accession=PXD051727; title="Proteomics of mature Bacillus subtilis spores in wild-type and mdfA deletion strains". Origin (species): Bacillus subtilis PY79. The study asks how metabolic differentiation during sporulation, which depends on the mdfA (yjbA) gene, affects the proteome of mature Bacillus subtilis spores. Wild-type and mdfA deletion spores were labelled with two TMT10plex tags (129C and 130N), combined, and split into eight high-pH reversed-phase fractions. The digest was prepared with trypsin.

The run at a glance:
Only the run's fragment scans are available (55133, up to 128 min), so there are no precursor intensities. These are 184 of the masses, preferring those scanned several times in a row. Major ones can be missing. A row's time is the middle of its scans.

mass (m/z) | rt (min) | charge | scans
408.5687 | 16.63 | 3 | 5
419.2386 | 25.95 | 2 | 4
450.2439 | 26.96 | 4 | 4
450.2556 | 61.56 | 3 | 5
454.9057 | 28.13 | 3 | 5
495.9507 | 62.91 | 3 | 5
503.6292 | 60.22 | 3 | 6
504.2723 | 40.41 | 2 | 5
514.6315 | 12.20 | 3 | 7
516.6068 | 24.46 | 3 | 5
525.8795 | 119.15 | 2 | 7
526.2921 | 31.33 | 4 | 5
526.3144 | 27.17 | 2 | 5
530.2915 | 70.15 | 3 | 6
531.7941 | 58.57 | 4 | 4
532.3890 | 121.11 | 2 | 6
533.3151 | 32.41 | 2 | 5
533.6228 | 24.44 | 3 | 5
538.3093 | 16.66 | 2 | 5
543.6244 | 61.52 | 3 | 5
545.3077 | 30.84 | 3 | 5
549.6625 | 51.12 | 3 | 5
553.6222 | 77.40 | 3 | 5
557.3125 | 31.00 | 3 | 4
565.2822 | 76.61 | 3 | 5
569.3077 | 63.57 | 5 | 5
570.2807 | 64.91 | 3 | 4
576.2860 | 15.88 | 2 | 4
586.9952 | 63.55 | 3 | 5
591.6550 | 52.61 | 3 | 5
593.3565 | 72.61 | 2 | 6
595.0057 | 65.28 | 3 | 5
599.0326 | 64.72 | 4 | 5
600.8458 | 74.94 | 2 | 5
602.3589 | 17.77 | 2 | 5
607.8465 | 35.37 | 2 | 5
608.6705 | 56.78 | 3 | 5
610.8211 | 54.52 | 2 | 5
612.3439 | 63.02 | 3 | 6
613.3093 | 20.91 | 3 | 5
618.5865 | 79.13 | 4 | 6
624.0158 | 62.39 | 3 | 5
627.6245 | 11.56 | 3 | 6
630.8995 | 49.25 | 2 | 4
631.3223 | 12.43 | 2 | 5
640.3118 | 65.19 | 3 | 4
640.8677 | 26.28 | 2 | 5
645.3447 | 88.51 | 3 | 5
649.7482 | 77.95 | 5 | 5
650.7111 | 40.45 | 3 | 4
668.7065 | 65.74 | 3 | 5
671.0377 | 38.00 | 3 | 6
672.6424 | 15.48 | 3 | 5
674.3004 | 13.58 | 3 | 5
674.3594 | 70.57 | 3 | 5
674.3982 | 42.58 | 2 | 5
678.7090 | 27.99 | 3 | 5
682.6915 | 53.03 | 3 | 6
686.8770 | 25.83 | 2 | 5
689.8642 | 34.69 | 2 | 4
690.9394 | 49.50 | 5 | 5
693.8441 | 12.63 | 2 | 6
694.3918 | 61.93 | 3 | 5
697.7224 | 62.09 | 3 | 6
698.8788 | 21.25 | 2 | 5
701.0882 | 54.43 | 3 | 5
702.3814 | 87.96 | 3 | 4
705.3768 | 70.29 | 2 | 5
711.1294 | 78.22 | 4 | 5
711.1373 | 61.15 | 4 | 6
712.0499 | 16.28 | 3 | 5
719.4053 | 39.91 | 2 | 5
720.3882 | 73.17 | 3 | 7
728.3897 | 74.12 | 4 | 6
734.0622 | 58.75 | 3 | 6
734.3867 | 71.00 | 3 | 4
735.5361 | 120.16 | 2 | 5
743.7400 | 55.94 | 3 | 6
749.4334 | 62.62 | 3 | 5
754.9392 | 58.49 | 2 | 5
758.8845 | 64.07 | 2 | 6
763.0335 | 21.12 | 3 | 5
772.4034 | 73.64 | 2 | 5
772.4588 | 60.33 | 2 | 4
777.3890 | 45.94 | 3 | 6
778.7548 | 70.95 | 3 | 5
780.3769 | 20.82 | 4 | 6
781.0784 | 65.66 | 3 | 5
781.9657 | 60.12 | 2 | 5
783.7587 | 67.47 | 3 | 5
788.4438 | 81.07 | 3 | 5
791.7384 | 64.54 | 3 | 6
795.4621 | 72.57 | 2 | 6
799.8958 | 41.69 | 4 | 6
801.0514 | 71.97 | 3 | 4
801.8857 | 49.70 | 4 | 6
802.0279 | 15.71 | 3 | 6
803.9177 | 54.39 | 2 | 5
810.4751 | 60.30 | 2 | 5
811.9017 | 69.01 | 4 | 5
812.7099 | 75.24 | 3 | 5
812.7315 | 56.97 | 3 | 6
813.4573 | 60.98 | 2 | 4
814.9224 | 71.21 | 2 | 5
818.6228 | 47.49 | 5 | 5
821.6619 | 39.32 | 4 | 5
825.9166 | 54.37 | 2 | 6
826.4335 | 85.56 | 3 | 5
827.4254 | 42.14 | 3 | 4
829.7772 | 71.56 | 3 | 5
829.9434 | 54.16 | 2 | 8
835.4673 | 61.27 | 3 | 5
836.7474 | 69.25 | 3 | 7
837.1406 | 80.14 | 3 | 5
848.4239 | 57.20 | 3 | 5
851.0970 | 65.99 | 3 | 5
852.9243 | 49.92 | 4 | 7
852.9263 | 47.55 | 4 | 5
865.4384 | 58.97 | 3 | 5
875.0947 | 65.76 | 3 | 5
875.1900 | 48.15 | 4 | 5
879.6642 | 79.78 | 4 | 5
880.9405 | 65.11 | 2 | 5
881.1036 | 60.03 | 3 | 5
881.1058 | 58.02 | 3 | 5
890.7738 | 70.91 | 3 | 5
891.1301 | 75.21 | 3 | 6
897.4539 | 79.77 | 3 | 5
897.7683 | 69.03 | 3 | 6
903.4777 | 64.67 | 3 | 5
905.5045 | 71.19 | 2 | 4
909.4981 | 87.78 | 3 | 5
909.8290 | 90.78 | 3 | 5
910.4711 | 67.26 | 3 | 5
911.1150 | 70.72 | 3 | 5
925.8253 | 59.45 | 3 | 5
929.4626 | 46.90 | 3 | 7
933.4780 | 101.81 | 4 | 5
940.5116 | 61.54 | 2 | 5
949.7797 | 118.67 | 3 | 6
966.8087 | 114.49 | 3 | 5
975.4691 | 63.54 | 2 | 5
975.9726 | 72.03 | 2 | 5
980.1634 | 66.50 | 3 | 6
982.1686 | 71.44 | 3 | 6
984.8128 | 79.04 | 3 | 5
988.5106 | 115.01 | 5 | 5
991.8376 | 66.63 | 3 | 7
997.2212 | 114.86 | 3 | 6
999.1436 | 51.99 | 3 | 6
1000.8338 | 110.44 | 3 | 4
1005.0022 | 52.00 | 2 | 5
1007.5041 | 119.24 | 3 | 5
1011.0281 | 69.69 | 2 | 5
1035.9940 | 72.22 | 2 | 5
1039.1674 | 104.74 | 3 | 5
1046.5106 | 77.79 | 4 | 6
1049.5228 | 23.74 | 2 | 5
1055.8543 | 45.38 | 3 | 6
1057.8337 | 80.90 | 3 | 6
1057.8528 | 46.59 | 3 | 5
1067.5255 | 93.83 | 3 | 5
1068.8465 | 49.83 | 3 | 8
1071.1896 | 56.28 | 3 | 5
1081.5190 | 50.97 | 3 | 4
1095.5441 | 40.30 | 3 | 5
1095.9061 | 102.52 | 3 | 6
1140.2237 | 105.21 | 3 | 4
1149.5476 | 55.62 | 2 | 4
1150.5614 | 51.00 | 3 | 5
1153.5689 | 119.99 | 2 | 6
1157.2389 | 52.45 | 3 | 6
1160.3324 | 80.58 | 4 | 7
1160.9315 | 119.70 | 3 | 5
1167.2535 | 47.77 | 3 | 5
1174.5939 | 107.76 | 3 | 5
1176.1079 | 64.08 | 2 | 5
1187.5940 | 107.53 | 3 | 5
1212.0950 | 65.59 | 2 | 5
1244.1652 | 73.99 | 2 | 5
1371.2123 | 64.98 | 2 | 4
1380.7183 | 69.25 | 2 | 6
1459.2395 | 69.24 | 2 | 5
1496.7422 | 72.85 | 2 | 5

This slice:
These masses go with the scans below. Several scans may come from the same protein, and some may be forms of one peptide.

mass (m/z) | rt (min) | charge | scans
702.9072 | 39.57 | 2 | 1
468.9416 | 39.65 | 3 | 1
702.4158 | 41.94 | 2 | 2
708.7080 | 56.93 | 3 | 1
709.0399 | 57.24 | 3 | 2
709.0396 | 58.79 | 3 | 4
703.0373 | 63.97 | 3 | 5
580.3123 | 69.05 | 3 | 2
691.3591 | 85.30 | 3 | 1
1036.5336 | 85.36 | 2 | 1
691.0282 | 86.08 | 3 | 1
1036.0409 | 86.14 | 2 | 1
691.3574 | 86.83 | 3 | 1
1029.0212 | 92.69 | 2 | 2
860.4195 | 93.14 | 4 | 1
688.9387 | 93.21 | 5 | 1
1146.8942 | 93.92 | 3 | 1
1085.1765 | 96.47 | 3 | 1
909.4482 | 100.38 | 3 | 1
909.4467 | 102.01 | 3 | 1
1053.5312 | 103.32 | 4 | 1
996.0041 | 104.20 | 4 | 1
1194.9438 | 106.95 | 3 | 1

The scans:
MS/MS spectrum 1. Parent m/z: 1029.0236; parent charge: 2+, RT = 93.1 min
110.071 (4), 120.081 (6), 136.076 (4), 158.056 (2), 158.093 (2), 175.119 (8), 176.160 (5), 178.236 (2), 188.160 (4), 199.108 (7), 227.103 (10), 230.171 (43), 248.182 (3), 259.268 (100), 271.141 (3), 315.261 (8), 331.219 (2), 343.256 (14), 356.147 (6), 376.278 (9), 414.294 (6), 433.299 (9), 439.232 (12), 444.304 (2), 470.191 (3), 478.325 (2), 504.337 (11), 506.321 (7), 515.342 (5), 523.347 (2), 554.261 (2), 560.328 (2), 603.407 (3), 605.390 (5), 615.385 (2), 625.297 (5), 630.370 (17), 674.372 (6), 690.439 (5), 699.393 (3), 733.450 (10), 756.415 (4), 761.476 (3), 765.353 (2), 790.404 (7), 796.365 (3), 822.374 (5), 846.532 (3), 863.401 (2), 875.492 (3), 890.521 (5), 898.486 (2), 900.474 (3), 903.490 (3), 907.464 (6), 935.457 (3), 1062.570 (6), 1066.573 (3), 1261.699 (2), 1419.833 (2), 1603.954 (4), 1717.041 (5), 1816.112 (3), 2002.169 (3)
Fragment ions:
- 175.119: y1
- 439.232: y3
- 554.261: y4
- 625.297: y5
- 343.256: b1
- 506.321: b2
- 605.390: b3
- 733.450: b4
- 846.532: b5
- 158.093: y1-NH3
- 315.261: a1
- 478.325: a2
- 136.076: Imm-Y
- 230.171: cleaved tag
First choice: [TMT6plex]-LYVQIMPLEDAN[Deamidated]TYR isolated at M+1
Estimated probability: 40%
Source protein: Vegetative catalase (katA, P26901), if the peptide is right

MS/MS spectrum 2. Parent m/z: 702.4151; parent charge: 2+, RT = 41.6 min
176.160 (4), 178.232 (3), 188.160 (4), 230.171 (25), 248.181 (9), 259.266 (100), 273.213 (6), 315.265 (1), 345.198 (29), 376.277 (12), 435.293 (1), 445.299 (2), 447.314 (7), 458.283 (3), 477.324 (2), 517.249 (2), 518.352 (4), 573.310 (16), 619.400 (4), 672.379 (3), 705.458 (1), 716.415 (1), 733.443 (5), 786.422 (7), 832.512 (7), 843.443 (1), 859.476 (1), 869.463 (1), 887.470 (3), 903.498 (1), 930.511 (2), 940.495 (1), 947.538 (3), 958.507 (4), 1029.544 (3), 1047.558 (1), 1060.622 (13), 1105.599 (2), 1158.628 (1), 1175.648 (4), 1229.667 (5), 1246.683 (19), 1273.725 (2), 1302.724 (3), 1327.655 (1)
Fragment ions:
- 376.277: y1
- 447.314: y2
- 518.352: y3
- 619.400: y4
- 733.443: y5
- 832.512: y6
- 947.538: y7
- 1060.622: y8
- 716.415: y5-NH3
- 930.511: y7-NH3
- 869.463: b6-NH3
- 940.495: b7-NH3
- 230.171: cleaved tag
First choice: [TMT6plex]-NLDVNTAAK[TMT6plex]
Estimated probability: 99%
Source protein: Vegetative catalase (katA, P26901)

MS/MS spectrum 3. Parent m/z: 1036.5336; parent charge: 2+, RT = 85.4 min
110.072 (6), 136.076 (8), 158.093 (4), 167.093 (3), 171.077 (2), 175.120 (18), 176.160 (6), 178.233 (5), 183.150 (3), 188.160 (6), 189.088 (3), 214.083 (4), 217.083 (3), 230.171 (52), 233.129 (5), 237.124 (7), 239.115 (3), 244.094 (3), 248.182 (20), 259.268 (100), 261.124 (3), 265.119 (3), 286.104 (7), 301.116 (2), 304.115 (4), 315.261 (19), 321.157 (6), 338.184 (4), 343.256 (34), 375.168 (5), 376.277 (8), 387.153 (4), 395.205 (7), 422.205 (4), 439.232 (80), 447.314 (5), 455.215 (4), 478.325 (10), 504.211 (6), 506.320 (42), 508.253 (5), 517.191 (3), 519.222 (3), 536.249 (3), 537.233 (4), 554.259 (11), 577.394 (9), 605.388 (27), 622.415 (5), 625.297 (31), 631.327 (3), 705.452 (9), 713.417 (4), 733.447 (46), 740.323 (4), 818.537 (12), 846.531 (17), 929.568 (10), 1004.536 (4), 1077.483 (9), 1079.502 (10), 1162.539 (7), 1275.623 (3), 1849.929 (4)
Fragment ions:
- 175.120: y1
- 338.184: y2
- 439.232: y3
- 554.259: y4
- 625.297: y5
- 740.323: y6
- 1079.502: y9
- 343.256: b1
- 506.320: b2
- 605.388: b3
- 733.447: b4
- 846.531: b5
- 158.093: y1-NH3
- 321.157: y2-NH3
- 422.205: y3-NH3
- 536.249: y4-H2O
- 537.233: y4-NH3
- 1162.539: y10-CH4SO
- 1275.623: y11-CH4SO
- 929.568: b6-CH4SO
- 315.261: a1
- 478.325: a2
- 577.394: a3
- 705.452: a4
- 818.537: a5
- 1004.536: p-CH4SO++
- 189.088: internal N[Deamidated]T-CO
- 217.083: internal N[Deamidated]T
- 237.124: internal TY-CO
- 265.119: internal TY
- 455.215: internal PLED
- 136.076: Imm-Y
- 230.171: cleaved tag
First choice: [TMT6plex]-LYVQIM[Oxidation]PLEDAN[Deamidated]TYR
Estimated probability: 99%
Source protein: Vegetative catalase (katA, P26901)

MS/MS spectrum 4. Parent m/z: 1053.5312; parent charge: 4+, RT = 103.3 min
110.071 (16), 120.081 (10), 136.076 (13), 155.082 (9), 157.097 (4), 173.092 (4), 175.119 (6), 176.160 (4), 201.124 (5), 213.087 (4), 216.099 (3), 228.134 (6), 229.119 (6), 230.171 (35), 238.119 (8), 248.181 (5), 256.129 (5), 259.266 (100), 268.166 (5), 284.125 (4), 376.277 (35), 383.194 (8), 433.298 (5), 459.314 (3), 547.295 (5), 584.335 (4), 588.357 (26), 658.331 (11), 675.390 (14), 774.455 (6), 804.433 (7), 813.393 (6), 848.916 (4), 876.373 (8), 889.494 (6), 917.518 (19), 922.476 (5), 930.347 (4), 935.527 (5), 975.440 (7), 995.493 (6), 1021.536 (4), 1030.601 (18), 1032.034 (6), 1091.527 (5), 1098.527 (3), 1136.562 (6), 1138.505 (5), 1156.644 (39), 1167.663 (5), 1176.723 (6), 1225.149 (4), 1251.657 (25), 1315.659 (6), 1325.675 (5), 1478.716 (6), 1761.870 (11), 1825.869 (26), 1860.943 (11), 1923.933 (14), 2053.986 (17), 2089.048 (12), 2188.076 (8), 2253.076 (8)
Fragment ions:
- 376.277: y1
- 588.357: y3
- 675.390: y4
- 774.455: y5
- 889.494: y6
- 1156.644: y9
- 1315.659: b9
- 658.331: b9++
- 1478.716: b10
- 813.393: b11++
- 848.916: b12++
- 1825.869: b13
- 2053.986: b15
- 1091.527: b16++
- 2253.076: b17
- 1251.657: b9-CH4SO
- 1761.870: b13-CH4SO
- 1860.943: b14-CH4SO
- 238.119: internal PGT-H2O
- 256.129: internal PGT
- 268.166: internal PGI
- 383.194: internal PGID
- 120.081: Imm-F
- 136.076: Imm-Y
- 230.171: cleaved tag
First choice: [TMT6plex]-M[Oxidation]VLDRNPEN[Deamidated]YFAEVEQATFSPGTLVPGIDVSPDK[TMT6plex]
Estimated probability: 55%
Other candidates: [TMT6plex]-M[Oxidation]VLDRN[Deamidated]PENYFAEVEQATFSPGTLVPGIDVSPDK[TMT6plex] (30%)
Positional isomers that this scan does not fully resolve.
Source protein: Vegetative catalase (katA, P26901)

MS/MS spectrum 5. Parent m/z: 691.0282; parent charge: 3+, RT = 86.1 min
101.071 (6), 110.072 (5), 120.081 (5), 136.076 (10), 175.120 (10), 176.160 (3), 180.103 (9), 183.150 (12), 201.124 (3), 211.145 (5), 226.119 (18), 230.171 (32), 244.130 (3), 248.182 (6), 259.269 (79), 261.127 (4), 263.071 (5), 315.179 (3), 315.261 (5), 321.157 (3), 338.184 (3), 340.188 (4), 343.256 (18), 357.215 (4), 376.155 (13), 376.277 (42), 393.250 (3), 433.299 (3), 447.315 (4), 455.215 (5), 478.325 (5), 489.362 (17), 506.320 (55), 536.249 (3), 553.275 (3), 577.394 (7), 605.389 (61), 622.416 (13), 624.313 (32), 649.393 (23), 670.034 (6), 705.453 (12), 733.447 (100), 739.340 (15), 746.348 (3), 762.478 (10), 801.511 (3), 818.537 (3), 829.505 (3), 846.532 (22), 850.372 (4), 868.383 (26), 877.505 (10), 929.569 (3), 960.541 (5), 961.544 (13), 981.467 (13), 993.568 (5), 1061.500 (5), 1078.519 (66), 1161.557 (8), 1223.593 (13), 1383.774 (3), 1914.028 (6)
Against scan 3, this peptide measures about 0.99 Da lighter. Shared peaks include that scan's b1, b2, b3, b4, b5, y1 and y2. Moved by the same mass: that scan's y4 to 553.275, y5 to 624.313, y6 to 739.340, y9 to 1078.519.
Fragment ions:
- 175.120: y1
- 338.184: y2
- 553.275: y4
- 624.313: y5
- 739.340: y6
- 868.383: y7
- 981.467: y8
- 1078.519: y9
- 343.256: b1
- 506.320: b2
- 605.389: b3
- 733.447: b4
- 846.532: b5
- 993.568: b6
- 321.157: y2-NH3
- 536.249: y4-NH3
- 850.372: y7-H2O
- 1061.500: y9-NH3
- 1161.557: y10-CH4SO
- 829.505: b5-NH3
- 929.569: b6-CH4SO
- 1383.774: b10-CH4SO
- 315.261: a1
- 478.325: a2
- 577.394: a3
- 705.453: a4
- 818.537: a5
- 183.150: internal PL-CO
- 211.145: internal PL
- 261.127: internal IM[Oxidation]
- 340.188: internal PLE
- 455.215: internal PLED
- 101.071: Imm-Q
- 136.076: Imm-Y
- 230.171: cleaved tag
First choice: [TMT6plex]-LYVQIM[Oxidation]PLEDANTYR
Estimated probability: 99%
Source protein: Vegetative catalase (katA, P26901)

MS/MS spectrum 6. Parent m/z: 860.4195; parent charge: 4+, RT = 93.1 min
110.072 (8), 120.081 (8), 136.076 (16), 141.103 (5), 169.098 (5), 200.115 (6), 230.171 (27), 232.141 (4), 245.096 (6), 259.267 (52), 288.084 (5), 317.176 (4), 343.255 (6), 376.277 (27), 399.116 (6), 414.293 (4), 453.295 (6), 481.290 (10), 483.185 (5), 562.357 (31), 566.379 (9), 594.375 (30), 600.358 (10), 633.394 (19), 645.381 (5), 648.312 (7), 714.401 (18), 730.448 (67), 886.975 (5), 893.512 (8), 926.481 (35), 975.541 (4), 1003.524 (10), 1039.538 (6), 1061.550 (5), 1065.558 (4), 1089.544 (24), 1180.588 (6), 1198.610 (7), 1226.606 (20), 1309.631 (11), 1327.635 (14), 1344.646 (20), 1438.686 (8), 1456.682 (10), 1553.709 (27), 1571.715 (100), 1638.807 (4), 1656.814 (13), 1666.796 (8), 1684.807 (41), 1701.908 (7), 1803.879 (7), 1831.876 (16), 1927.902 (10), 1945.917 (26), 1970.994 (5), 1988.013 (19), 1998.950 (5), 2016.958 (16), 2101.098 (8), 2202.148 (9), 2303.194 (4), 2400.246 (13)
Fragment ions:
- 376.277: y1
- 562.357: y2
- 633.394: y3
- 730.448: y4
- 893.512: y5
- 1065.558: y7
- 1180.588: y8
- 1309.631: y9
- 343.255: b1
- 414.293: b2
- 600.358: b4
- 714.401: b5
- 926.481: b7
- 1089.544: b8
- 1226.606: b9
- 1571.715: b12
- 1684.807: b13
- 1831.876: b14
- 1945.917: b15
- 2016.958: b16
- 1438.686: b11-H2O
- 1553.709: b12-H2O
- 1666.796: b13-H2O
- 1927.902: b15-H2O
- 1998.950: b16-H2O
- 1061.550: a8
- 1198.610: a9
- 1656.814: a13
- 1803.879: a14
- 141.103: internal PA-CO
- 169.098: internal PA
- 288.084: internal N[Deamidated]GD
- 483.185: internal HTED
- 110.072: Imm-H
- 120.081: Imm-F
- 136.076: Imm-Y
- 230.171: cleaved tag
First choice: [TMT6plex]-IAGENPDYHTEDLFNAIEN[Deamidated]GDYPAWK[TMT6plex]
Estimated probability: 90%
Source protein: Vegetative catalase (katA, P26901)

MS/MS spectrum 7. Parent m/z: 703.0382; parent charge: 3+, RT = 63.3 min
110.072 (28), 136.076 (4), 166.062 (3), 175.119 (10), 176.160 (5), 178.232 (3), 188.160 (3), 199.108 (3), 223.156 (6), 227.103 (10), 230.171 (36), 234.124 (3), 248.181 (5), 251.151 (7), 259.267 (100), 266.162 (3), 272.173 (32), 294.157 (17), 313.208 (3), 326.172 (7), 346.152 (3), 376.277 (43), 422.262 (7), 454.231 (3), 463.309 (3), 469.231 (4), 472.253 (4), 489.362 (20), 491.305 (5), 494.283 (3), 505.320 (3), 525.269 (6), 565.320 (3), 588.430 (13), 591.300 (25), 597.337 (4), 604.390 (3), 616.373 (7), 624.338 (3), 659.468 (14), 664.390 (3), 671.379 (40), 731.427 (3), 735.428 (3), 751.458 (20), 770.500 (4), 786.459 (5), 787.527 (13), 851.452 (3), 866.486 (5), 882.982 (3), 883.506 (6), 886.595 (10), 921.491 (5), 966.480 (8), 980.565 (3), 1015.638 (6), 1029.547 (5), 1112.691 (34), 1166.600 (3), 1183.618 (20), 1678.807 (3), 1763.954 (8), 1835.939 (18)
Fragment ions:
- 175.119: y1
- 272.173: y2
- 565.320: b3
- 664.390: b4
- 735.428: b5
- 921.491: b7
- 1835.939: b16
- 230.171: cleaved tag
First choice: [TMT6plex]-FSTVAGELGSADTVRDPR
Estimated probability: 90%
Source protein: Vegetative catalase (katA, P26901)
Probable co-eluting peptide: [TMT6plex]-M[Oxidation]YDFLDK[TMT6plex] (2+, m/z 703.37): y1 376.277, y2 491.305, y3 604.390, y4 751.458, y5 866.486, y6 1029.547

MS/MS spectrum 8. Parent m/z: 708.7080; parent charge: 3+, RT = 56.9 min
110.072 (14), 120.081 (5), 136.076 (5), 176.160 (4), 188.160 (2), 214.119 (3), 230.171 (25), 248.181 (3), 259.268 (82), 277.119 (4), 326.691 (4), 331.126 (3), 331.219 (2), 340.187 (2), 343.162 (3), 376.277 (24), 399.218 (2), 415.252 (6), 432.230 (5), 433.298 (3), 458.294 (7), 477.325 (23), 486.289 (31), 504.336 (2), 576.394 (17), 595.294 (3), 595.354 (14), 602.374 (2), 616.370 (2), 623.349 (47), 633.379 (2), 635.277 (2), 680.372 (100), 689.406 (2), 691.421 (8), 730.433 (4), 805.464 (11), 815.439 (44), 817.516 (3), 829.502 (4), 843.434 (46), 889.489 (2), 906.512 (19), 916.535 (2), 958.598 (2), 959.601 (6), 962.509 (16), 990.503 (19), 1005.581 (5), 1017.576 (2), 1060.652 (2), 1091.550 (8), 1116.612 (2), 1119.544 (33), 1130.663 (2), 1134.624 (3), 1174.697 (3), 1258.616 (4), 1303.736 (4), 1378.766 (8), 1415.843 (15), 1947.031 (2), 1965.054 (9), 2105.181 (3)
Fragment ions:
- 376.277: y1
- 477.325: y2
- 576.394: y3
- 691.421: y4
- 805.464: y5
- 906.512: y6
- 1005.581: y7
- 1134.624: y8
- 415.252: b3
- 486.289: b4
- 623.349: b5
- 680.372: b6
- 843.434: b7
- 990.503: b8
- 1119.544: b9
- 889.489: y6-NH3
- 1116.612: y8-H2O
- 458.294: a4
- 595.354: a5
- 815.439: a7
- 962.509: a8
- 1091.550: a9
- 277.119: internal FE
- 331.126: internal TND
- 110.072: Imm-H
- 120.081: Imm-F
- 136.076: Imm-Y
- 230.171: cleaved tag
First choice: [TMT6plex]-GAGAHGYFEVTNDVTK[TMT6plex]
Estimated probability: 99%
Source protein: Vegetative catalase (katA, P26901)

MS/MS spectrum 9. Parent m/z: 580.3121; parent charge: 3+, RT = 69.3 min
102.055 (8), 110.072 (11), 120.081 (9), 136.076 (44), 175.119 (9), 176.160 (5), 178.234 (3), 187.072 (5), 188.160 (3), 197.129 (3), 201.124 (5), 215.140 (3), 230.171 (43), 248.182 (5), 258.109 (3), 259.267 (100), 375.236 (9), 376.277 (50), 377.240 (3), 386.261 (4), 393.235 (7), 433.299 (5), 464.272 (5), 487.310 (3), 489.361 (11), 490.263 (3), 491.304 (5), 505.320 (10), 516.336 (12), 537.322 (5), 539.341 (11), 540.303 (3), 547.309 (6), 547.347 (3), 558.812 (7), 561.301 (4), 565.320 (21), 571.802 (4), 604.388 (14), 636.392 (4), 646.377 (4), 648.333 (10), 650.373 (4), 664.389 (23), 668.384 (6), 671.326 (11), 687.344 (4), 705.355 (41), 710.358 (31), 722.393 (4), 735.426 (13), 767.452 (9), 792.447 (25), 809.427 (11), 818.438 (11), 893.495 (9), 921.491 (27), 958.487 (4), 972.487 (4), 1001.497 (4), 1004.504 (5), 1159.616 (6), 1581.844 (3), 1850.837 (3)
Compared with scan 7, the neutral mass is about 368.18 Da lighter. Shared peaks include that scan's b3, b4, b5, b7 and y1.
Fragment ions:
- 175.119: y1
- 375.236: y3
- 490.263: y4
- 561.301: y5
- 648.333: y6
- 705.355: y7
- 818.438: y8
- 1004.504: y10
- 377.240: b1
- 464.272: b2
- 565.320: b3
- 664.389: b4
- 735.426: b5
- 792.447: b6
- 921.491: b7
- 687.344: y7-H2O
- 547.309: b3-H2O
- 646.377: b4-H2O
- 537.322: a3
- 636.392: a4
- 893.495: a7
- 258.109: internal AGE
- 102.055: Imm-E
- 120.081: Imm-F
- 230.171: cleaved tag
First choice: [TMT6plex]-FSTVAGELGSADTVR
Estimated probability: 99%
Source protein: Vegetative catalase (katA, P26901)

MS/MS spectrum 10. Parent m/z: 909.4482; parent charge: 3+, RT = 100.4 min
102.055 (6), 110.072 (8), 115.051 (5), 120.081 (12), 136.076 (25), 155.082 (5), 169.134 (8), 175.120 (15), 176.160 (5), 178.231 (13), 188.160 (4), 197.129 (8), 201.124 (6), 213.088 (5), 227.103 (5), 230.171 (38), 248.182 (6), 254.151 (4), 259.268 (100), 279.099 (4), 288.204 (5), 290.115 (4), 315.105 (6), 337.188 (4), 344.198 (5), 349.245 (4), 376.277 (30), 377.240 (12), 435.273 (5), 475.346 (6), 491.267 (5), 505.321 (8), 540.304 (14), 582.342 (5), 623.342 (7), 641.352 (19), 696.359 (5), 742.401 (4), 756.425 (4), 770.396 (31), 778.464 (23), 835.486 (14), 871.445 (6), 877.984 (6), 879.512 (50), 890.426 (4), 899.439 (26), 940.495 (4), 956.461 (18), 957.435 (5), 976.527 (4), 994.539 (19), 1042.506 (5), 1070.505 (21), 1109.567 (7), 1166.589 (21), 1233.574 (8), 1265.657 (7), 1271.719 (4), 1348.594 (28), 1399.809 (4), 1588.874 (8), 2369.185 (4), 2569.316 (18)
Fragment ions:
- 175.120: y1
- 288.204: y2
- 435.273: y3
- 582.342: y4
- 778.464: y6
- 879.512: y7
- 994.539: y8
- 1109.567: y9
- 1166.589: y10
- 1265.657: y11
- 377.240: b1
- 540.304: b2
- 641.352: b3
- 770.396: b4
- 899.439: b5
- 956.461: b6
- 1070.505: b7
- 1233.574: b8
- 1348.594: b9
- 976.527: y8-H2O
- 623.342: b3-H2O
- 349.245: a1
- 742.401: a4
- 871.445: a5
- 1042.506: a7
- 169.134: internal PV-CO
- 197.129: internal PV
- 279.099: internal YD
- 344.198: internal PVF
- 491.267: internal PVFF
- 102.055: Imm-E
- 120.081: Imm-F
- 136.076: Imm-Y
- 230.171: cleaved tag
First choice: [TMT6plex]-FYTEEGNYDIVGN[Deamidated]N[Deamidated]TPVFFIR
Estimated probability: 99%
Source protein: Vegetative catalase (katA, P26901)

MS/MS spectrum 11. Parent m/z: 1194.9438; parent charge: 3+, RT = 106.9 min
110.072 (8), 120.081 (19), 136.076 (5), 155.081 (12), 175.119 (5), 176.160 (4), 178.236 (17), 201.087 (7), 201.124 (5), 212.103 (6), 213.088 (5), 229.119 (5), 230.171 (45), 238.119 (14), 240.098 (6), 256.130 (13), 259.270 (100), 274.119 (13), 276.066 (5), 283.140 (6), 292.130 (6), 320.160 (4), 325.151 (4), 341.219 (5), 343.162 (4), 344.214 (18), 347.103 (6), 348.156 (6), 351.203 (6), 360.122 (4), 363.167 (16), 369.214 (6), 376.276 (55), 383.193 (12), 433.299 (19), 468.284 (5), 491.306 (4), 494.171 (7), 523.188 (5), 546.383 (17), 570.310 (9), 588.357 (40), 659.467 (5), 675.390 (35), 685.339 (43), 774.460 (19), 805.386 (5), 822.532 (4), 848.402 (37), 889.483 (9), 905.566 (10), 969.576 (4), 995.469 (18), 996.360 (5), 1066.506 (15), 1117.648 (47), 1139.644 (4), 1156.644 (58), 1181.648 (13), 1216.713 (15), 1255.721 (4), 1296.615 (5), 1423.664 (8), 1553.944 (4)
Fragment ions:
- 376.276: y1
- 491.306: y2
- 588.357: y3
- 675.390: y4
- 774.460: y5
- 889.483: y6
- 1156.644: y9
- 1255.721: y10
- 344.214: b1
- 570.310: b3
- 685.339: b4
- 848.402: b5
- 995.469: b6
- 1066.506: b7
- 1423.664: b10
- 155.081: internal PG
- 201.087: internal AE
- 201.124: internal EV-CO
- 213.088: internal PD
- 229.119: internal EV
- 238.119: internal PGT-H2O
- 256.130: internal PGT
- 320.160: internal ATF
- 343.162: internal SPGT
- 348.156: internal FAE
- 369.214: internal PGTL
- 383.193: internal PGID
- 468.284: internal PGTLV
- 120.081: Imm-F
- 136.076: Imm-Y
- 230.171: cleaved tag
First choice: [TMT6plex]-NPEN[Deamidated]YFAEVEQATFSPGTLVPGIDVSPDK[TMT6plex] isolated at M+2
Estimated probability: 90%
Source protein: Vegetative catalase (katA, P26901)

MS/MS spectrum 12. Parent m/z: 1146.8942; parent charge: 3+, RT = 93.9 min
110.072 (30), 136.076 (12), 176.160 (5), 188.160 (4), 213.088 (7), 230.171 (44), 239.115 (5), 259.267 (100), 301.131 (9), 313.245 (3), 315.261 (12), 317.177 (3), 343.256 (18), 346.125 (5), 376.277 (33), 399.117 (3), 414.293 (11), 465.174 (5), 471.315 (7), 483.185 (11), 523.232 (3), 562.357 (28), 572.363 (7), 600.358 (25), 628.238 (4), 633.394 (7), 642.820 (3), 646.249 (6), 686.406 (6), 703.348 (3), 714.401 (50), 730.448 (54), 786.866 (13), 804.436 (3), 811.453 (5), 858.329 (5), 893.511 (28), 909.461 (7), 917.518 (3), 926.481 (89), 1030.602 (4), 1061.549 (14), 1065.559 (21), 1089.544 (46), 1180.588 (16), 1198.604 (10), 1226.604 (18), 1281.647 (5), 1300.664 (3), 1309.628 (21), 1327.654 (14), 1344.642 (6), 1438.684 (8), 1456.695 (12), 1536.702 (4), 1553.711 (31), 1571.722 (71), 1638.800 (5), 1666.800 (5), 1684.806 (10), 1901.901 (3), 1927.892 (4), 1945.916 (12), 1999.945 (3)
The same neutral mass as scan 6, at another charge. The peaks in common include scan 6's y1, y2, y3, y4, y5, y7, y8 and y9.
Fragment ions:
- 376.277: y1
- 562.357: y2
- 633.394: y3
- 730.448: y4
- 893.511: y5
- 1065.559: y7
- 1180.588: y8
- 1309.628: y9
- 343.256: b1
- 414.293: b2
- 471.315: b3
- 600.358: b4
- 714.401: b5
- 811.453: b6
- 926.481: b7
- 1089.544: b8
- 1226.604: b9
- 1327.654: b10
- 1456.695: b11
- 1571.722: b12
- 1684.806: b13
- 1945.916: b15
- 703.348: y10-NH3++
- 909.461: b7-NH3
- 1438.684: b11-H2O
- 1553.711: b12-H2O
- 1666.800: b13-H2O
- 1927.892: b15-H2O
- 1999.945: b16-NH3
- 315.261: a1
- 572.363: a4
- 686.406: a5
- 1061.549: a8
- 1198.604: a9
- 213.088: internal PD
- 239.115: internal HT
- 301.131: internal YH
- 346.125: internal TED
- 483.185: internal HTED
- 110.072: Imm-H
- 136.076: Imm-Y
- 230.171: cleaved tag
First choice: [TMT6plex]-IAGENPDYHTEDLFNAIEN[Deamidated]GDYPAWK[TMT6plex]
Estimated probability: 90%
Source protein: Vegetative catalase (katA, P26901)

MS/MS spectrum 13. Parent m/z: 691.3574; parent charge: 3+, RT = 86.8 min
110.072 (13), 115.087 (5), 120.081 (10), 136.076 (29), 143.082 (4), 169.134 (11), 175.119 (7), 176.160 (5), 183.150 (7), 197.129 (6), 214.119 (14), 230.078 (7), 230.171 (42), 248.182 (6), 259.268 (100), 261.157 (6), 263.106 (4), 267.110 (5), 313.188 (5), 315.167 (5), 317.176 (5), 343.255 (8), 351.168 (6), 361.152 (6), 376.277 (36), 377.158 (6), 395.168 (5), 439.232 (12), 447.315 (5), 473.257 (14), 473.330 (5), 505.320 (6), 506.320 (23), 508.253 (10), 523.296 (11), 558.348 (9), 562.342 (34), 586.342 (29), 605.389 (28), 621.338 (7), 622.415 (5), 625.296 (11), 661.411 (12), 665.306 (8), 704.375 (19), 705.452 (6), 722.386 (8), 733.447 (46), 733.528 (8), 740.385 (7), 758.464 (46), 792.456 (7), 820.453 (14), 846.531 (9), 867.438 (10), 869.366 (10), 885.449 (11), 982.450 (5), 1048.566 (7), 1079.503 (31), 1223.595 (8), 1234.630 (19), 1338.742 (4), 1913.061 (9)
The same neutral mass as scan 3, at another charge. The peaks in common include that scan's b2, b3, b4, b5, y1, y3, y5 and y9.
Fragment ions:
- 175.119: y1
- 439.232: y3
- 625.296: y5
- 869.366: y7
- 982.450: y8
- 1079.503: y9
- 343.255: b1
- 506.320: b2
- 605.389: b3
- 733.447: b4
- 846.531: b5
- 705.452: a4
- 136.076: Imm-Y
- 230.171: cleaved tag
First choice: [TMT6plex]-LYVQIM[Oxidation]PLEDAN[Deamidated]TYR
Estimated probability: 95%
Source protein: Vegetative catalase (katA, P26901)

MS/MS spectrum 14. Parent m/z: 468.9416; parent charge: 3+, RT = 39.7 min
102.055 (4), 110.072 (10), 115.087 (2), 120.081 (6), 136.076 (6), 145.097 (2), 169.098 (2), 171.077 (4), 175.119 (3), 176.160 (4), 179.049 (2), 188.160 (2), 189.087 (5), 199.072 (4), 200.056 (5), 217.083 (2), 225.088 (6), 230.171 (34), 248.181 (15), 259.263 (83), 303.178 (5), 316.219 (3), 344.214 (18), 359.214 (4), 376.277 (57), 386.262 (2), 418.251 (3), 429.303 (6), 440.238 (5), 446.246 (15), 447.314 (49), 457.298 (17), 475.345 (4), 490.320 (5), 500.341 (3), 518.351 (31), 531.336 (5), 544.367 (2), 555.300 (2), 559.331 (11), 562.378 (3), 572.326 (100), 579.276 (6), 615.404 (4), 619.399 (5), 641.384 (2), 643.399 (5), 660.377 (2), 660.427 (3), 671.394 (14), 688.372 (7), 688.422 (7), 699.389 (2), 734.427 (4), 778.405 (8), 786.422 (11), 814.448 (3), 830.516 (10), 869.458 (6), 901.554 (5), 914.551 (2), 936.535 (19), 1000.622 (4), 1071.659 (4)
Compared with scan 2, this peptide measures about 0.99 Da heavier. The peaks in common include scan 2's y1, y2, y3 and y4. Shifted by that mass: scan 2's y5 to 734.427.
Fragment ions:
- 376.277: y1
- 447.314: y2
- 518.351: y3
- 619.399: y4
- 734.427: y5
- 344.214: b1
- 457.298: b2
- 572.326: b3
- 671.394: b4
- 786.422: b5
- 500.341: y3-H2O
- 555.300: b3-NH3
- 869.458: b6-H2O
- 316.219: a1
- 429.303: a2
- 643.399: a4
- 189.087: internal N[Deamidated]T-CO
- 199.072: internal N[Deamidated]T-H2O
- 217.083: internal N[Deamidated]T
- 230.171: cleaved tag
First choice: [TMT6plex]-NLDVN[Deamidated]TAAK[TMT6plex]
Estimated probability: 99%
Source protein: Vegetative catalase (katA, P26901)

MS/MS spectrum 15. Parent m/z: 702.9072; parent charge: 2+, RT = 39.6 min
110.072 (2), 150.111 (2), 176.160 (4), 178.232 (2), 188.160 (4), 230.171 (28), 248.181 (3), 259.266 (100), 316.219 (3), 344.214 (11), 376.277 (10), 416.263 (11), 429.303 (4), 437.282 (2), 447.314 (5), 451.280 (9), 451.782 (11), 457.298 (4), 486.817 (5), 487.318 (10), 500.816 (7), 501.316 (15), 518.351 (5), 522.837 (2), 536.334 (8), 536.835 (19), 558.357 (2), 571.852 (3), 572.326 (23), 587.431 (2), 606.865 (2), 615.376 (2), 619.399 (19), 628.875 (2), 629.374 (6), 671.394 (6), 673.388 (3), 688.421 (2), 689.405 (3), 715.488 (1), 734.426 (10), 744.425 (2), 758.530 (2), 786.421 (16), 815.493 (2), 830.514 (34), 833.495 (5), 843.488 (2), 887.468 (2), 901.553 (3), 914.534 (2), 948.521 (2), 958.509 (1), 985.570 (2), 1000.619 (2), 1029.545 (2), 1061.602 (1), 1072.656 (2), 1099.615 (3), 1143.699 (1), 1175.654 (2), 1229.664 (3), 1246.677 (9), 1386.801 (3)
The same neutral mass as scan 14, in a different charge state and at about the same time. Shared peaks include scan 14's b3, b4, b5, y1, y2, y3, y4 and y5.
Fragment ions:
- 376.277: y1
- 447.314: y2
- 518.351: y3
- 619.399: y4
- 734.426: y5
- 833.495: y6
- 948.521: y7
- 1061.602: y8
- 344.214: b1
- 457.298: b2
- 572.326: b3
- 671.394: b4
- 786.421: b5
- 887.468: b6
- 958.509: b7
- 1029.545: b8
- 316.219: a1
- 429.303: a2
- 230.171: cleaved tag
First choice: [TMT6plex]-NLDVN[Deamidated]TAAK[TMT6plex]
Estimated probability: 99%
Source protein: Vegetative catalase (katA, P26901)

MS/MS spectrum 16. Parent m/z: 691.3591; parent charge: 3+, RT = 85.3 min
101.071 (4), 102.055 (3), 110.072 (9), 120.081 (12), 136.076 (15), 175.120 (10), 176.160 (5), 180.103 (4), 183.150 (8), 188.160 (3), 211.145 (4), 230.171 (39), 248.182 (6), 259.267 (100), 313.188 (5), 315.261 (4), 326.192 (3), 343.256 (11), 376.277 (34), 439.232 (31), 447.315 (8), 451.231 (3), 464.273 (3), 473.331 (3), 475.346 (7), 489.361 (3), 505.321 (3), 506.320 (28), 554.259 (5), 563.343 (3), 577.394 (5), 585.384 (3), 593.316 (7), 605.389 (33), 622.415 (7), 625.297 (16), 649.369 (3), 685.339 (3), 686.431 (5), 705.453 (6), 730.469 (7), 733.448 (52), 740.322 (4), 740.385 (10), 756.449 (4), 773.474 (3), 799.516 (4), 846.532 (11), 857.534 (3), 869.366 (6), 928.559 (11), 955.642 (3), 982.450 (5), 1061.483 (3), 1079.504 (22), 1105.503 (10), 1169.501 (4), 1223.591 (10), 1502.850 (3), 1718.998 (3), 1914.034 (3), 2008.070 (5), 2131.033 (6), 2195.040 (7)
The same neutral mass as scan 3, at another charge and at about the same time. The peaks in common include that scan's b4, b5, y1, y3, y4, y5, y6 and y9.
Fragment ions:
- 175.120: y1
- 439.232: y3
- 554.259: y4
- 625.297: y5
- 740.322: y6
- 869.366: y7
- 982.450: y8
- 1079.504: y9
- 343.256: b1
- 506.320: b2
- 605.389: b3
- 733.448: b4
- 846.532: b5
- 315.261: a1
- 577.394: a3
- 705.453: a4
- 101.071: Imm-Q
- 102.055: Imm-E
- 136.076: Imm-Y
- 230.171: cleaved tag
First choice: [TMT6plex]-LYVQIM[Oxidation]PLEDAN[Deamidated]TYR
Estimated probability: 99%
Source protein: Vegetative catalase (katA, P26901)

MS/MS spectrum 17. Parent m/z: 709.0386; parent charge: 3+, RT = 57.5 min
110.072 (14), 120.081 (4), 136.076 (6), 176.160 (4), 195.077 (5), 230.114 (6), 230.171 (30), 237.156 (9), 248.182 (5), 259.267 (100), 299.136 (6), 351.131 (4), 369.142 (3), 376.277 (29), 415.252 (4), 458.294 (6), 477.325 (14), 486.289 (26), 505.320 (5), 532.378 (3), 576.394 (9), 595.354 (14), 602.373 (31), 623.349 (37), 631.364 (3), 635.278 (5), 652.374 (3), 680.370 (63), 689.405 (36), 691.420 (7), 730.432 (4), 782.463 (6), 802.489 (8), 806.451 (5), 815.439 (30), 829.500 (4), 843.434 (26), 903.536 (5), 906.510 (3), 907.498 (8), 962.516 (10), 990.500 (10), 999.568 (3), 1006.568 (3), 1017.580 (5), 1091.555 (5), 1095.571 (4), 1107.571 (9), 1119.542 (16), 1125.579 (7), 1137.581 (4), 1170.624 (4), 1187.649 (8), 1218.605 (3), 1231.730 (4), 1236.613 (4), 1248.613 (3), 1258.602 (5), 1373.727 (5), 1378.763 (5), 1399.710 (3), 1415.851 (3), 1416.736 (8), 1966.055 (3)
Against scan 8, the neutral mass is about 0.99 Da heavier. The peaks in common include scan 8's b6, b7, b8, b9, y1, y2, y3 and y4. Shifted by that mass: that scan's y5 to 806.451, y6 to 907.498, y7 to 1006.568.
Fragment ions:
- 376.277: y1
- 477.325: y2
- 576.394: y3
- 691.420: y4
- 806.451: y5
- 907.498: y6
- 1006.568: y7
- 415.252: b3
- 486.289: b4
- 623.349: b5
- 680.370: b6
- 843.434: b7
- 990.500: b8
- 1119.542: b9
- 1218.605: b10
- 458.294: a4
- 595.354: a5
- 652.374: a6
- 815.439: a7
- 1091.555: a9
- 110.072: Imm-H
- 120.081: Imm-F
- 136.076: Imm-Y
- 230.171: cleaved tag
First choice: [TMT6plex]-GAGAHGYFEVTN[Deamidated]DVTK[TMT6plex]
Estimated probability: 99%
Source protein: Vegetative catalase (katA, P26901)

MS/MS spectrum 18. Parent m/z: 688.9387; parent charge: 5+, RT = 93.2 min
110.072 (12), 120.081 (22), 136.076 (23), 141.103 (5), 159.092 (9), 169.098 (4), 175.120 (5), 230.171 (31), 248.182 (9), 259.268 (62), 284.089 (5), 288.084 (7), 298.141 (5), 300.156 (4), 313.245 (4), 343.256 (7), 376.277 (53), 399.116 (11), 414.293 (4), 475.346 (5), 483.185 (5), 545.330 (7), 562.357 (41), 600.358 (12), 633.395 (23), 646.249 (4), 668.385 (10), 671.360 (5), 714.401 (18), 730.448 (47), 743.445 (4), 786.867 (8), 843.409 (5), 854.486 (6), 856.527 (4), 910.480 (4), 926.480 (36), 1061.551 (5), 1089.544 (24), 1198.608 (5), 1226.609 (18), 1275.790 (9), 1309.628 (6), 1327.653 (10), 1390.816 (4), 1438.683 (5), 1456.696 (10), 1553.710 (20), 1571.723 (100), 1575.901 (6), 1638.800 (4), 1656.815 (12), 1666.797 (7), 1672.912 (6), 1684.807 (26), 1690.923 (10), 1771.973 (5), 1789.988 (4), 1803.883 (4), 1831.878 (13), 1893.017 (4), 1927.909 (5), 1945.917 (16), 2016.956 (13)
Fragment ions:
- 376.277: y1
- 562.357: y2
- 633.395: y3
- 730.448: y4
- 1309.628: y9
- 343.256: b1
- 414.293: b2
- 600.358: b4
- 714.401: b5
- 926.480: b7
- 1089.544: b8
- 1226.609: b9
- 1327.653: b10
- 1456.696: b11
- 1571.723: b12
- 1684.807: b13
- 1831.878: b14
- 1945.917: b15
- 2016.956: b16
- 545.330: y2-NH3
- 1438.683: b11-H2O
- 1553.710: b12-H2O
- 1666.797: b13-H2O
- 1927.909: b15-H2O
- 1061.551: a8
- 1198.608: a9
- 1656.815: a13
- 1803.883: a14
- 141.103: internal PA-CO
- 169.098: internal PA
- 288.084: internal N[Deamidated]GD
- 483.185: internal HTED
- 110.072: Imm-H
- 120.081: Imm-F
- 136.076: Imm-Y
- 159.092: Imm-W
- 230.171: cleaved tag
First choice: [TMT6plex]-IAGENPDYHTEDLFNAIEN[Deamidated]GDYPAWK[TMT6plex] isolated at M+2
Estimated probability: 90%
Source protein: Vegetative catalase (katA, P26901)

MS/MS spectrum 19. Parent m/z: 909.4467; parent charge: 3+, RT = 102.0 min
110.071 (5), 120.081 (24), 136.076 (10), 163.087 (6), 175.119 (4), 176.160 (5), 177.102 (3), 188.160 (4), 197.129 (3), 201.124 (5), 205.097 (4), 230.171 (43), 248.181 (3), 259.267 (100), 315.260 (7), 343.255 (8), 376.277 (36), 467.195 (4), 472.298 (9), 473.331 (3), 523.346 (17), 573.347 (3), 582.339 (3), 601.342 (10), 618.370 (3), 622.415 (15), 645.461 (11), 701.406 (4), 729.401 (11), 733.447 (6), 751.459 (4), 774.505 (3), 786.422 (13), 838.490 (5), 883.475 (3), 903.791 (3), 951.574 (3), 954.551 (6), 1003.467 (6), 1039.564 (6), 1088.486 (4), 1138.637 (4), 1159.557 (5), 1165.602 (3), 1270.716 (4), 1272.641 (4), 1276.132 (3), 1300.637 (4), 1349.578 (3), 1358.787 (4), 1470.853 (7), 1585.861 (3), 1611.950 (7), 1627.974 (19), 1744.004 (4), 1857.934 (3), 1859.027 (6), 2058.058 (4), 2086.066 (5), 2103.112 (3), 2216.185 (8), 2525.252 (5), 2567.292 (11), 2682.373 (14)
Fragment ions:
- 175.119: y1
- 582.339: y4
- 1165.602: y10
- 1349.578: b9
- 120.081: Imm-F
- 136.076: Imm-Y
- 230.171: cleaved tag
First choice: [TMT6plex]-FYTEEGN[Deamidated]YDIVGNN[Deamidated]TPVFFIR
Estimated probability: 15%
Other candidates: [TMT6plex]-FYTEEGN[Deamidated]YDIVGN[Deamidated]NTPVFFIR (10%)
Positional isomers that this scan does not fully resolve.
Source protein: Vegetative catalase (katA, P26901), if the peptide is right

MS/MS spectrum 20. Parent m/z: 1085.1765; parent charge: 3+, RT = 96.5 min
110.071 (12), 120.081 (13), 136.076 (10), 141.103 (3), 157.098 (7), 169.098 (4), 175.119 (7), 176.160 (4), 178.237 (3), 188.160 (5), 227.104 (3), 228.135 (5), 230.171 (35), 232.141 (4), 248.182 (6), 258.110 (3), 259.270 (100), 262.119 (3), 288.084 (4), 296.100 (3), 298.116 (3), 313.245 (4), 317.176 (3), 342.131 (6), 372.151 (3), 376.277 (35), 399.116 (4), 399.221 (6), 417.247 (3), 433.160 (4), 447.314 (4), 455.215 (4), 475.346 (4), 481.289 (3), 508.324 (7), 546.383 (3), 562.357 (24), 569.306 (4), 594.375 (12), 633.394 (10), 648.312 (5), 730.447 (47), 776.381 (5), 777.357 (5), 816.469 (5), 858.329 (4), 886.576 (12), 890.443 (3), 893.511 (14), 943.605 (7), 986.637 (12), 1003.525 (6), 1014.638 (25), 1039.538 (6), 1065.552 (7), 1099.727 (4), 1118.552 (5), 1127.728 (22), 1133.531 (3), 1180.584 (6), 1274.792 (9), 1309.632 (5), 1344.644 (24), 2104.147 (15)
Against scan 6, this peptide measures about 185.14 Da lighter. The peaks in common include that scan's y1, y2, y3, y4, y5 and y7.
Fragment ions:
- 376.277: y1
- 562.357: y2
- 633.394: y3
- 730.447: y4
- 893.511: y5
- 1065.552: y7
- 110.071: Imm-H
- 120.081: Imm-F
- 136.076: Imm-Y
- 230.171: cleaved tag
First choice: [TMT6plex]-GENPDYHTEDLFNAIENGDYPAWK[TMT6plex]
Estimated probability: 80%
Source protein: Vegetative catalase (katA, P26901), if the peptide is right

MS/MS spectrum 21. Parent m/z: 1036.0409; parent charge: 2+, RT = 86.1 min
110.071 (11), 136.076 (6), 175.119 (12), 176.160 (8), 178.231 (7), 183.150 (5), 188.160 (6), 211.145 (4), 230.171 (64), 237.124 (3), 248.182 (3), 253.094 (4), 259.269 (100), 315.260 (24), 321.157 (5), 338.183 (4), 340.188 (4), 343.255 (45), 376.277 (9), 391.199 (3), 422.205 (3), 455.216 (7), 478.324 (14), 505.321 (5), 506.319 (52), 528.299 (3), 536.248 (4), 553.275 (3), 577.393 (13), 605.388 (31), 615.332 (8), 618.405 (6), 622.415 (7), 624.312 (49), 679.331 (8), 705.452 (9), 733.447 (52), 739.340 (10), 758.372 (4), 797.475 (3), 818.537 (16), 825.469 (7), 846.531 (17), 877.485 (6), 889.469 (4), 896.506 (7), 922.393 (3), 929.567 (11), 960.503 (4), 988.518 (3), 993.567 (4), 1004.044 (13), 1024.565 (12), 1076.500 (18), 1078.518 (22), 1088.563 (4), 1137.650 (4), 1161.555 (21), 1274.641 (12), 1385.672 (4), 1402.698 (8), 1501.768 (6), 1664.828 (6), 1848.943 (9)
The same neutral mass as scan 5, in a different charge state and at about the same time. Shared peaks include that scan's b5, b6, y1, y2, y4, y5, y6 and y9.
Fragment ions:
- 175.119: y1
- 338.183: y2
- 553.275: y4
- 624.312: y5
- 739.340: y6
- 1078.518: y9
- 343.255: b1
- 506.319: b2
- 605.388: b3
- 733.447: b4
- 846.531: b5
- 993.567: b6
- 321.157: y2-NH3
- 422.205: y3-NH3
- 536.248: y4-NH3
- 1161.555: y10-CH4SO
- 1274.641: y11-CH4SO
- 1402.698: y12-CH4SO
- 1501.768: y13-CH4SO
- 1664.828: y14-CH4SO
- 929.567: b6-CH4SO
- 315.260: a1
- 478.324: a2
- 577.393: a3
- 705.452: a4
- 818.537: a5
- 1004.044: p-CH4SO++
- 183.150: internal PL-CO
- 211.145: internal PL
- 340.188: internal PLE
- 391.199: internal YVQ
- 455.216: internal PLED
- 136.076: Imm-Y
- 230.171: cleaved tag
First choice: [TMT6plex]-LYVQIM[Oxidation]PLEDANTYR
Estimated probability: 99%
Source protein: Vegetative catalase (katA, P26901)

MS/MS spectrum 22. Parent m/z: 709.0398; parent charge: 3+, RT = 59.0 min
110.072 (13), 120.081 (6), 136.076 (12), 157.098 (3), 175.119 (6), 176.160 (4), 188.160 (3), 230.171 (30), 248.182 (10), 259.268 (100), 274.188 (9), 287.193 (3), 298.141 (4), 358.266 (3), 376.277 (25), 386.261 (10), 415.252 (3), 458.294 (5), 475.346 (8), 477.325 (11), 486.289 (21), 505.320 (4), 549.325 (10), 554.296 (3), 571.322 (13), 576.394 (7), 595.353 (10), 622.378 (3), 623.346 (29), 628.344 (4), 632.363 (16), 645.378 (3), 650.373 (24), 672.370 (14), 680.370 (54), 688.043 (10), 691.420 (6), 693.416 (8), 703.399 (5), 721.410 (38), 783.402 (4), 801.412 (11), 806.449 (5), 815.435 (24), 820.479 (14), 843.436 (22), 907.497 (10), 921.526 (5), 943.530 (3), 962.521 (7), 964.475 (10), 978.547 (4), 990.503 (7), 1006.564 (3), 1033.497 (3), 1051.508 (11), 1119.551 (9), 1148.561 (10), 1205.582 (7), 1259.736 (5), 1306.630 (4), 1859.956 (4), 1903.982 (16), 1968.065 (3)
The same precursor as scan 17, but 2 min later. Shared peaks include scan 17's b9, y1, y2, y3, y4, y5, y6 and y7.
Fragment ions:
- 376.277: y1
- 477.325: y2
- 576.394: y3
- 691.420: y4
- 806.449: y5
- 907.497: y6
- 1006.564: y7
- 287.193: b1
- 415.252: b3
- 486.289: b4
- 623.346: b5
- 680.370: b6
- 843.436: b7
- 990.503: b8
- 1119.551: b9
- 358.266: y1-H2O
- 458.294: a4
- 595.353: a5
- 815.435: a7
- 110.072: Imm-H
- 120.081: Imm-F
- 136.076: Imm-Y
- 230.171: cleaved tag
First choice: [TMT6plex]-GAGAHGYFEVTN[Deamidated]DVTK[TMT6plex]
Estimated probability: 99%
Source protein: Vegetative catalase (katA, P26901)

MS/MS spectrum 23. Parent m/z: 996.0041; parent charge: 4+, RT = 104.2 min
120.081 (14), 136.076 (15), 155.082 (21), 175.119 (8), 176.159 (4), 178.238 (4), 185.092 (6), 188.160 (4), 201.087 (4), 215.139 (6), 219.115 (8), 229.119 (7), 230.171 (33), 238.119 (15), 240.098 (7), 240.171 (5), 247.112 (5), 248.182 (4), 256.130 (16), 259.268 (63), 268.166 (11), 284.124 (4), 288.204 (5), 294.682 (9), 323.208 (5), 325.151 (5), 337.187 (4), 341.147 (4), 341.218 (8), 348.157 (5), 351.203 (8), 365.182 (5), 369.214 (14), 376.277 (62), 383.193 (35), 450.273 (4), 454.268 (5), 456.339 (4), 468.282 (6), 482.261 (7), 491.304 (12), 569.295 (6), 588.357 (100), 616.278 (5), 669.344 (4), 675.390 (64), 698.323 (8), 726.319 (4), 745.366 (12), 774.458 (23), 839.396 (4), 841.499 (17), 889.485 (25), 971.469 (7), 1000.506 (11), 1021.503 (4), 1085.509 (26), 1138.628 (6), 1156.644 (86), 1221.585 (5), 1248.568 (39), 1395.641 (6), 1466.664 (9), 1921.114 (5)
Fragment ions:
- 376.277: y1
- 491.304: y2
- 588.357: y3
- 294.682: y3++
- 675.390: y4
- 774.458: y5
- 889.485: y6
- 1156.644: y9
- 247.112: b2
- 745.366: b6
- 971.469: b8
- 1085.509: b9
- 1248.568: b10
- 1395.641: b11
- 698.323: b11++
- 1466.664: b12
- 1138.628: y9-H2O
- 1021.503: b9-CH4SO
- 616.278: b10-NH3++
- 219.115: a2
- 155.082: internal PG
- 185.092: internal SP
- 201.087: internal AE
- 215.139: internal TL
- 229.119: internal LD
- 238.119: internal PGT-H2O
- 256.130: internal PGT
- 268.166: internal PGI
- 341.147: internal NPE
- 348.157: internal FAE
- 369.214: internal PGTL
- 383.193: internal PGID
- 468.282: internal PGTLV
- 482.261: internal PGIDV
- 569.295: internal PGIDVS
- 120.081: Imm-F
- 136.076: Imm-Y
- 230.171: cleaved tag
First choice: M[Oxidation]VLDRNPENYFAEVEQATFSPGTLVPGIDVSPDK[TMT6plex]
Estimated probability: 90%
Source protein: Vegetative catalase (katA, P26901)

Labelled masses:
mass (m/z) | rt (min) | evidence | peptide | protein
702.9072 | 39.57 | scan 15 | [TMT6plex]-NLDVN[Deamidated]TAAK[TMT6plex] | katA
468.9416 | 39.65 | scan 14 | [TMT6plex]-NLDVN[Deamidated]TAAK[TMT6plex] | katA
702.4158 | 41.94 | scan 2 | [TMT6plex]-NLDVNTAAK[TMT6plex] | katA
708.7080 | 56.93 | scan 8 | [TMT6plex]-GAGAHGYFEVTNDVTK[TMT6plex] | katA
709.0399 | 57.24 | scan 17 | [TMT6plex]-GAGAHGYFEVTN[Deamidated]DVTK[TMT6plex] | katA
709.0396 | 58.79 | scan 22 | [TMT6plex]-GAGAHGYFEVTN[Deamidated]DVTK[TMT6plex] | katA
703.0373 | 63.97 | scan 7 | [TMT6plex]-FSTVAGELGSADTVRDPR | katA
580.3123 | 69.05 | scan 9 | [TMT6plex]-FSTVAGELGSADTVR | katA
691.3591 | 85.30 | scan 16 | [TMT6plex]-LYVQIM[Oxidation]PLEDAN[Deamidated]TYR | katA
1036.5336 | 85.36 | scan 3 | [TMT6plex]-LYVQIM[Oxidation]PLEDAN[Deamidated]TYR | katA
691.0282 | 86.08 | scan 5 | [TMT6plex]-LYVQIM[Oxidation]PLEDANTYR | katA
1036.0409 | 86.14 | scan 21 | [TMT6plex]-LYVQIM[Oxidation]PLEDANTYR | katA
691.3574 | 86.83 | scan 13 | [TMT6plex]-LYVQIM[Oxidation]PLEDAN[Deamidated]TYR | katA
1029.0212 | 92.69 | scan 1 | [TMT6plex]-LYVQIMPLEDAN[Deamidated]TYR isolated at M+1 (only a guess) | katA, if the peptide is right
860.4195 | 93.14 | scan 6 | [TMT6plex]-IAGENPDYHTEDLFNAIEN[Deamidated]GDYPAWK[TMT6plex] | katA
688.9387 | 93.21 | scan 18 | [TMT6plex]-IAGENPDYHTEDLFNAIEN[Deamidated]GDYPAWK[TMT6plex] isolated at M+2 | katA
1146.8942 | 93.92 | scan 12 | [TMT6plex]-IAGENPDYHTEDLFNAIEN[Deamidated]GDYPAWK[TMT6plex] | katA
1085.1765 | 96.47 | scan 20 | [TMT6plex]-GENPDYHTEDLFNAIENGDYPAWK[TMT6plex] (uncertain) | katA, if the peptide is right
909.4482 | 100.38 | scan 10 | [TMT6plex]-FYTEEGNYDIVGN[Deamidated]N[Deamidated]TPVFFIR | katA
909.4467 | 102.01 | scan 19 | [TMT6plex]-FYTEEGN[Deamidated]YDIVGNN[Deamidated]TPVFFIR (only a guess) | katA, if the peptide is right
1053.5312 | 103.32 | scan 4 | [TMT6plex]-M[Oxidation]VLDRNPEN[Deamidated]YFAEVEQATFSPGTLVPGIDVSPDK[TMT6plex] (site uncertain) | katA
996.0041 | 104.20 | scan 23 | M[Oxidation]VLDRNPENYFAEVEQATFSPGTLVPGIDVSPDK[TMT6plex] | katA
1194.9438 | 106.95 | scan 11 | [TMT6plex]-NPEN[Deamidated]YFAEVEQATFSPGTLVPGIDVSPDK[TMT6plex] isolated at M+2 | katA

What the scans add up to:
- Scans 2, 3, 4, 5, 6, 7, 8, 9, 10, 11, 12, 13, 14, 15, 16, 17, 18, 21, 22 and 23: 9 peptides of Vegetative catalase (katA, P26901). These scans cover residues 57-72, 92-109, 115-135, 223-272 and 295-328 of its 483 residues. Scans 1, 19 and 20 may belong here too.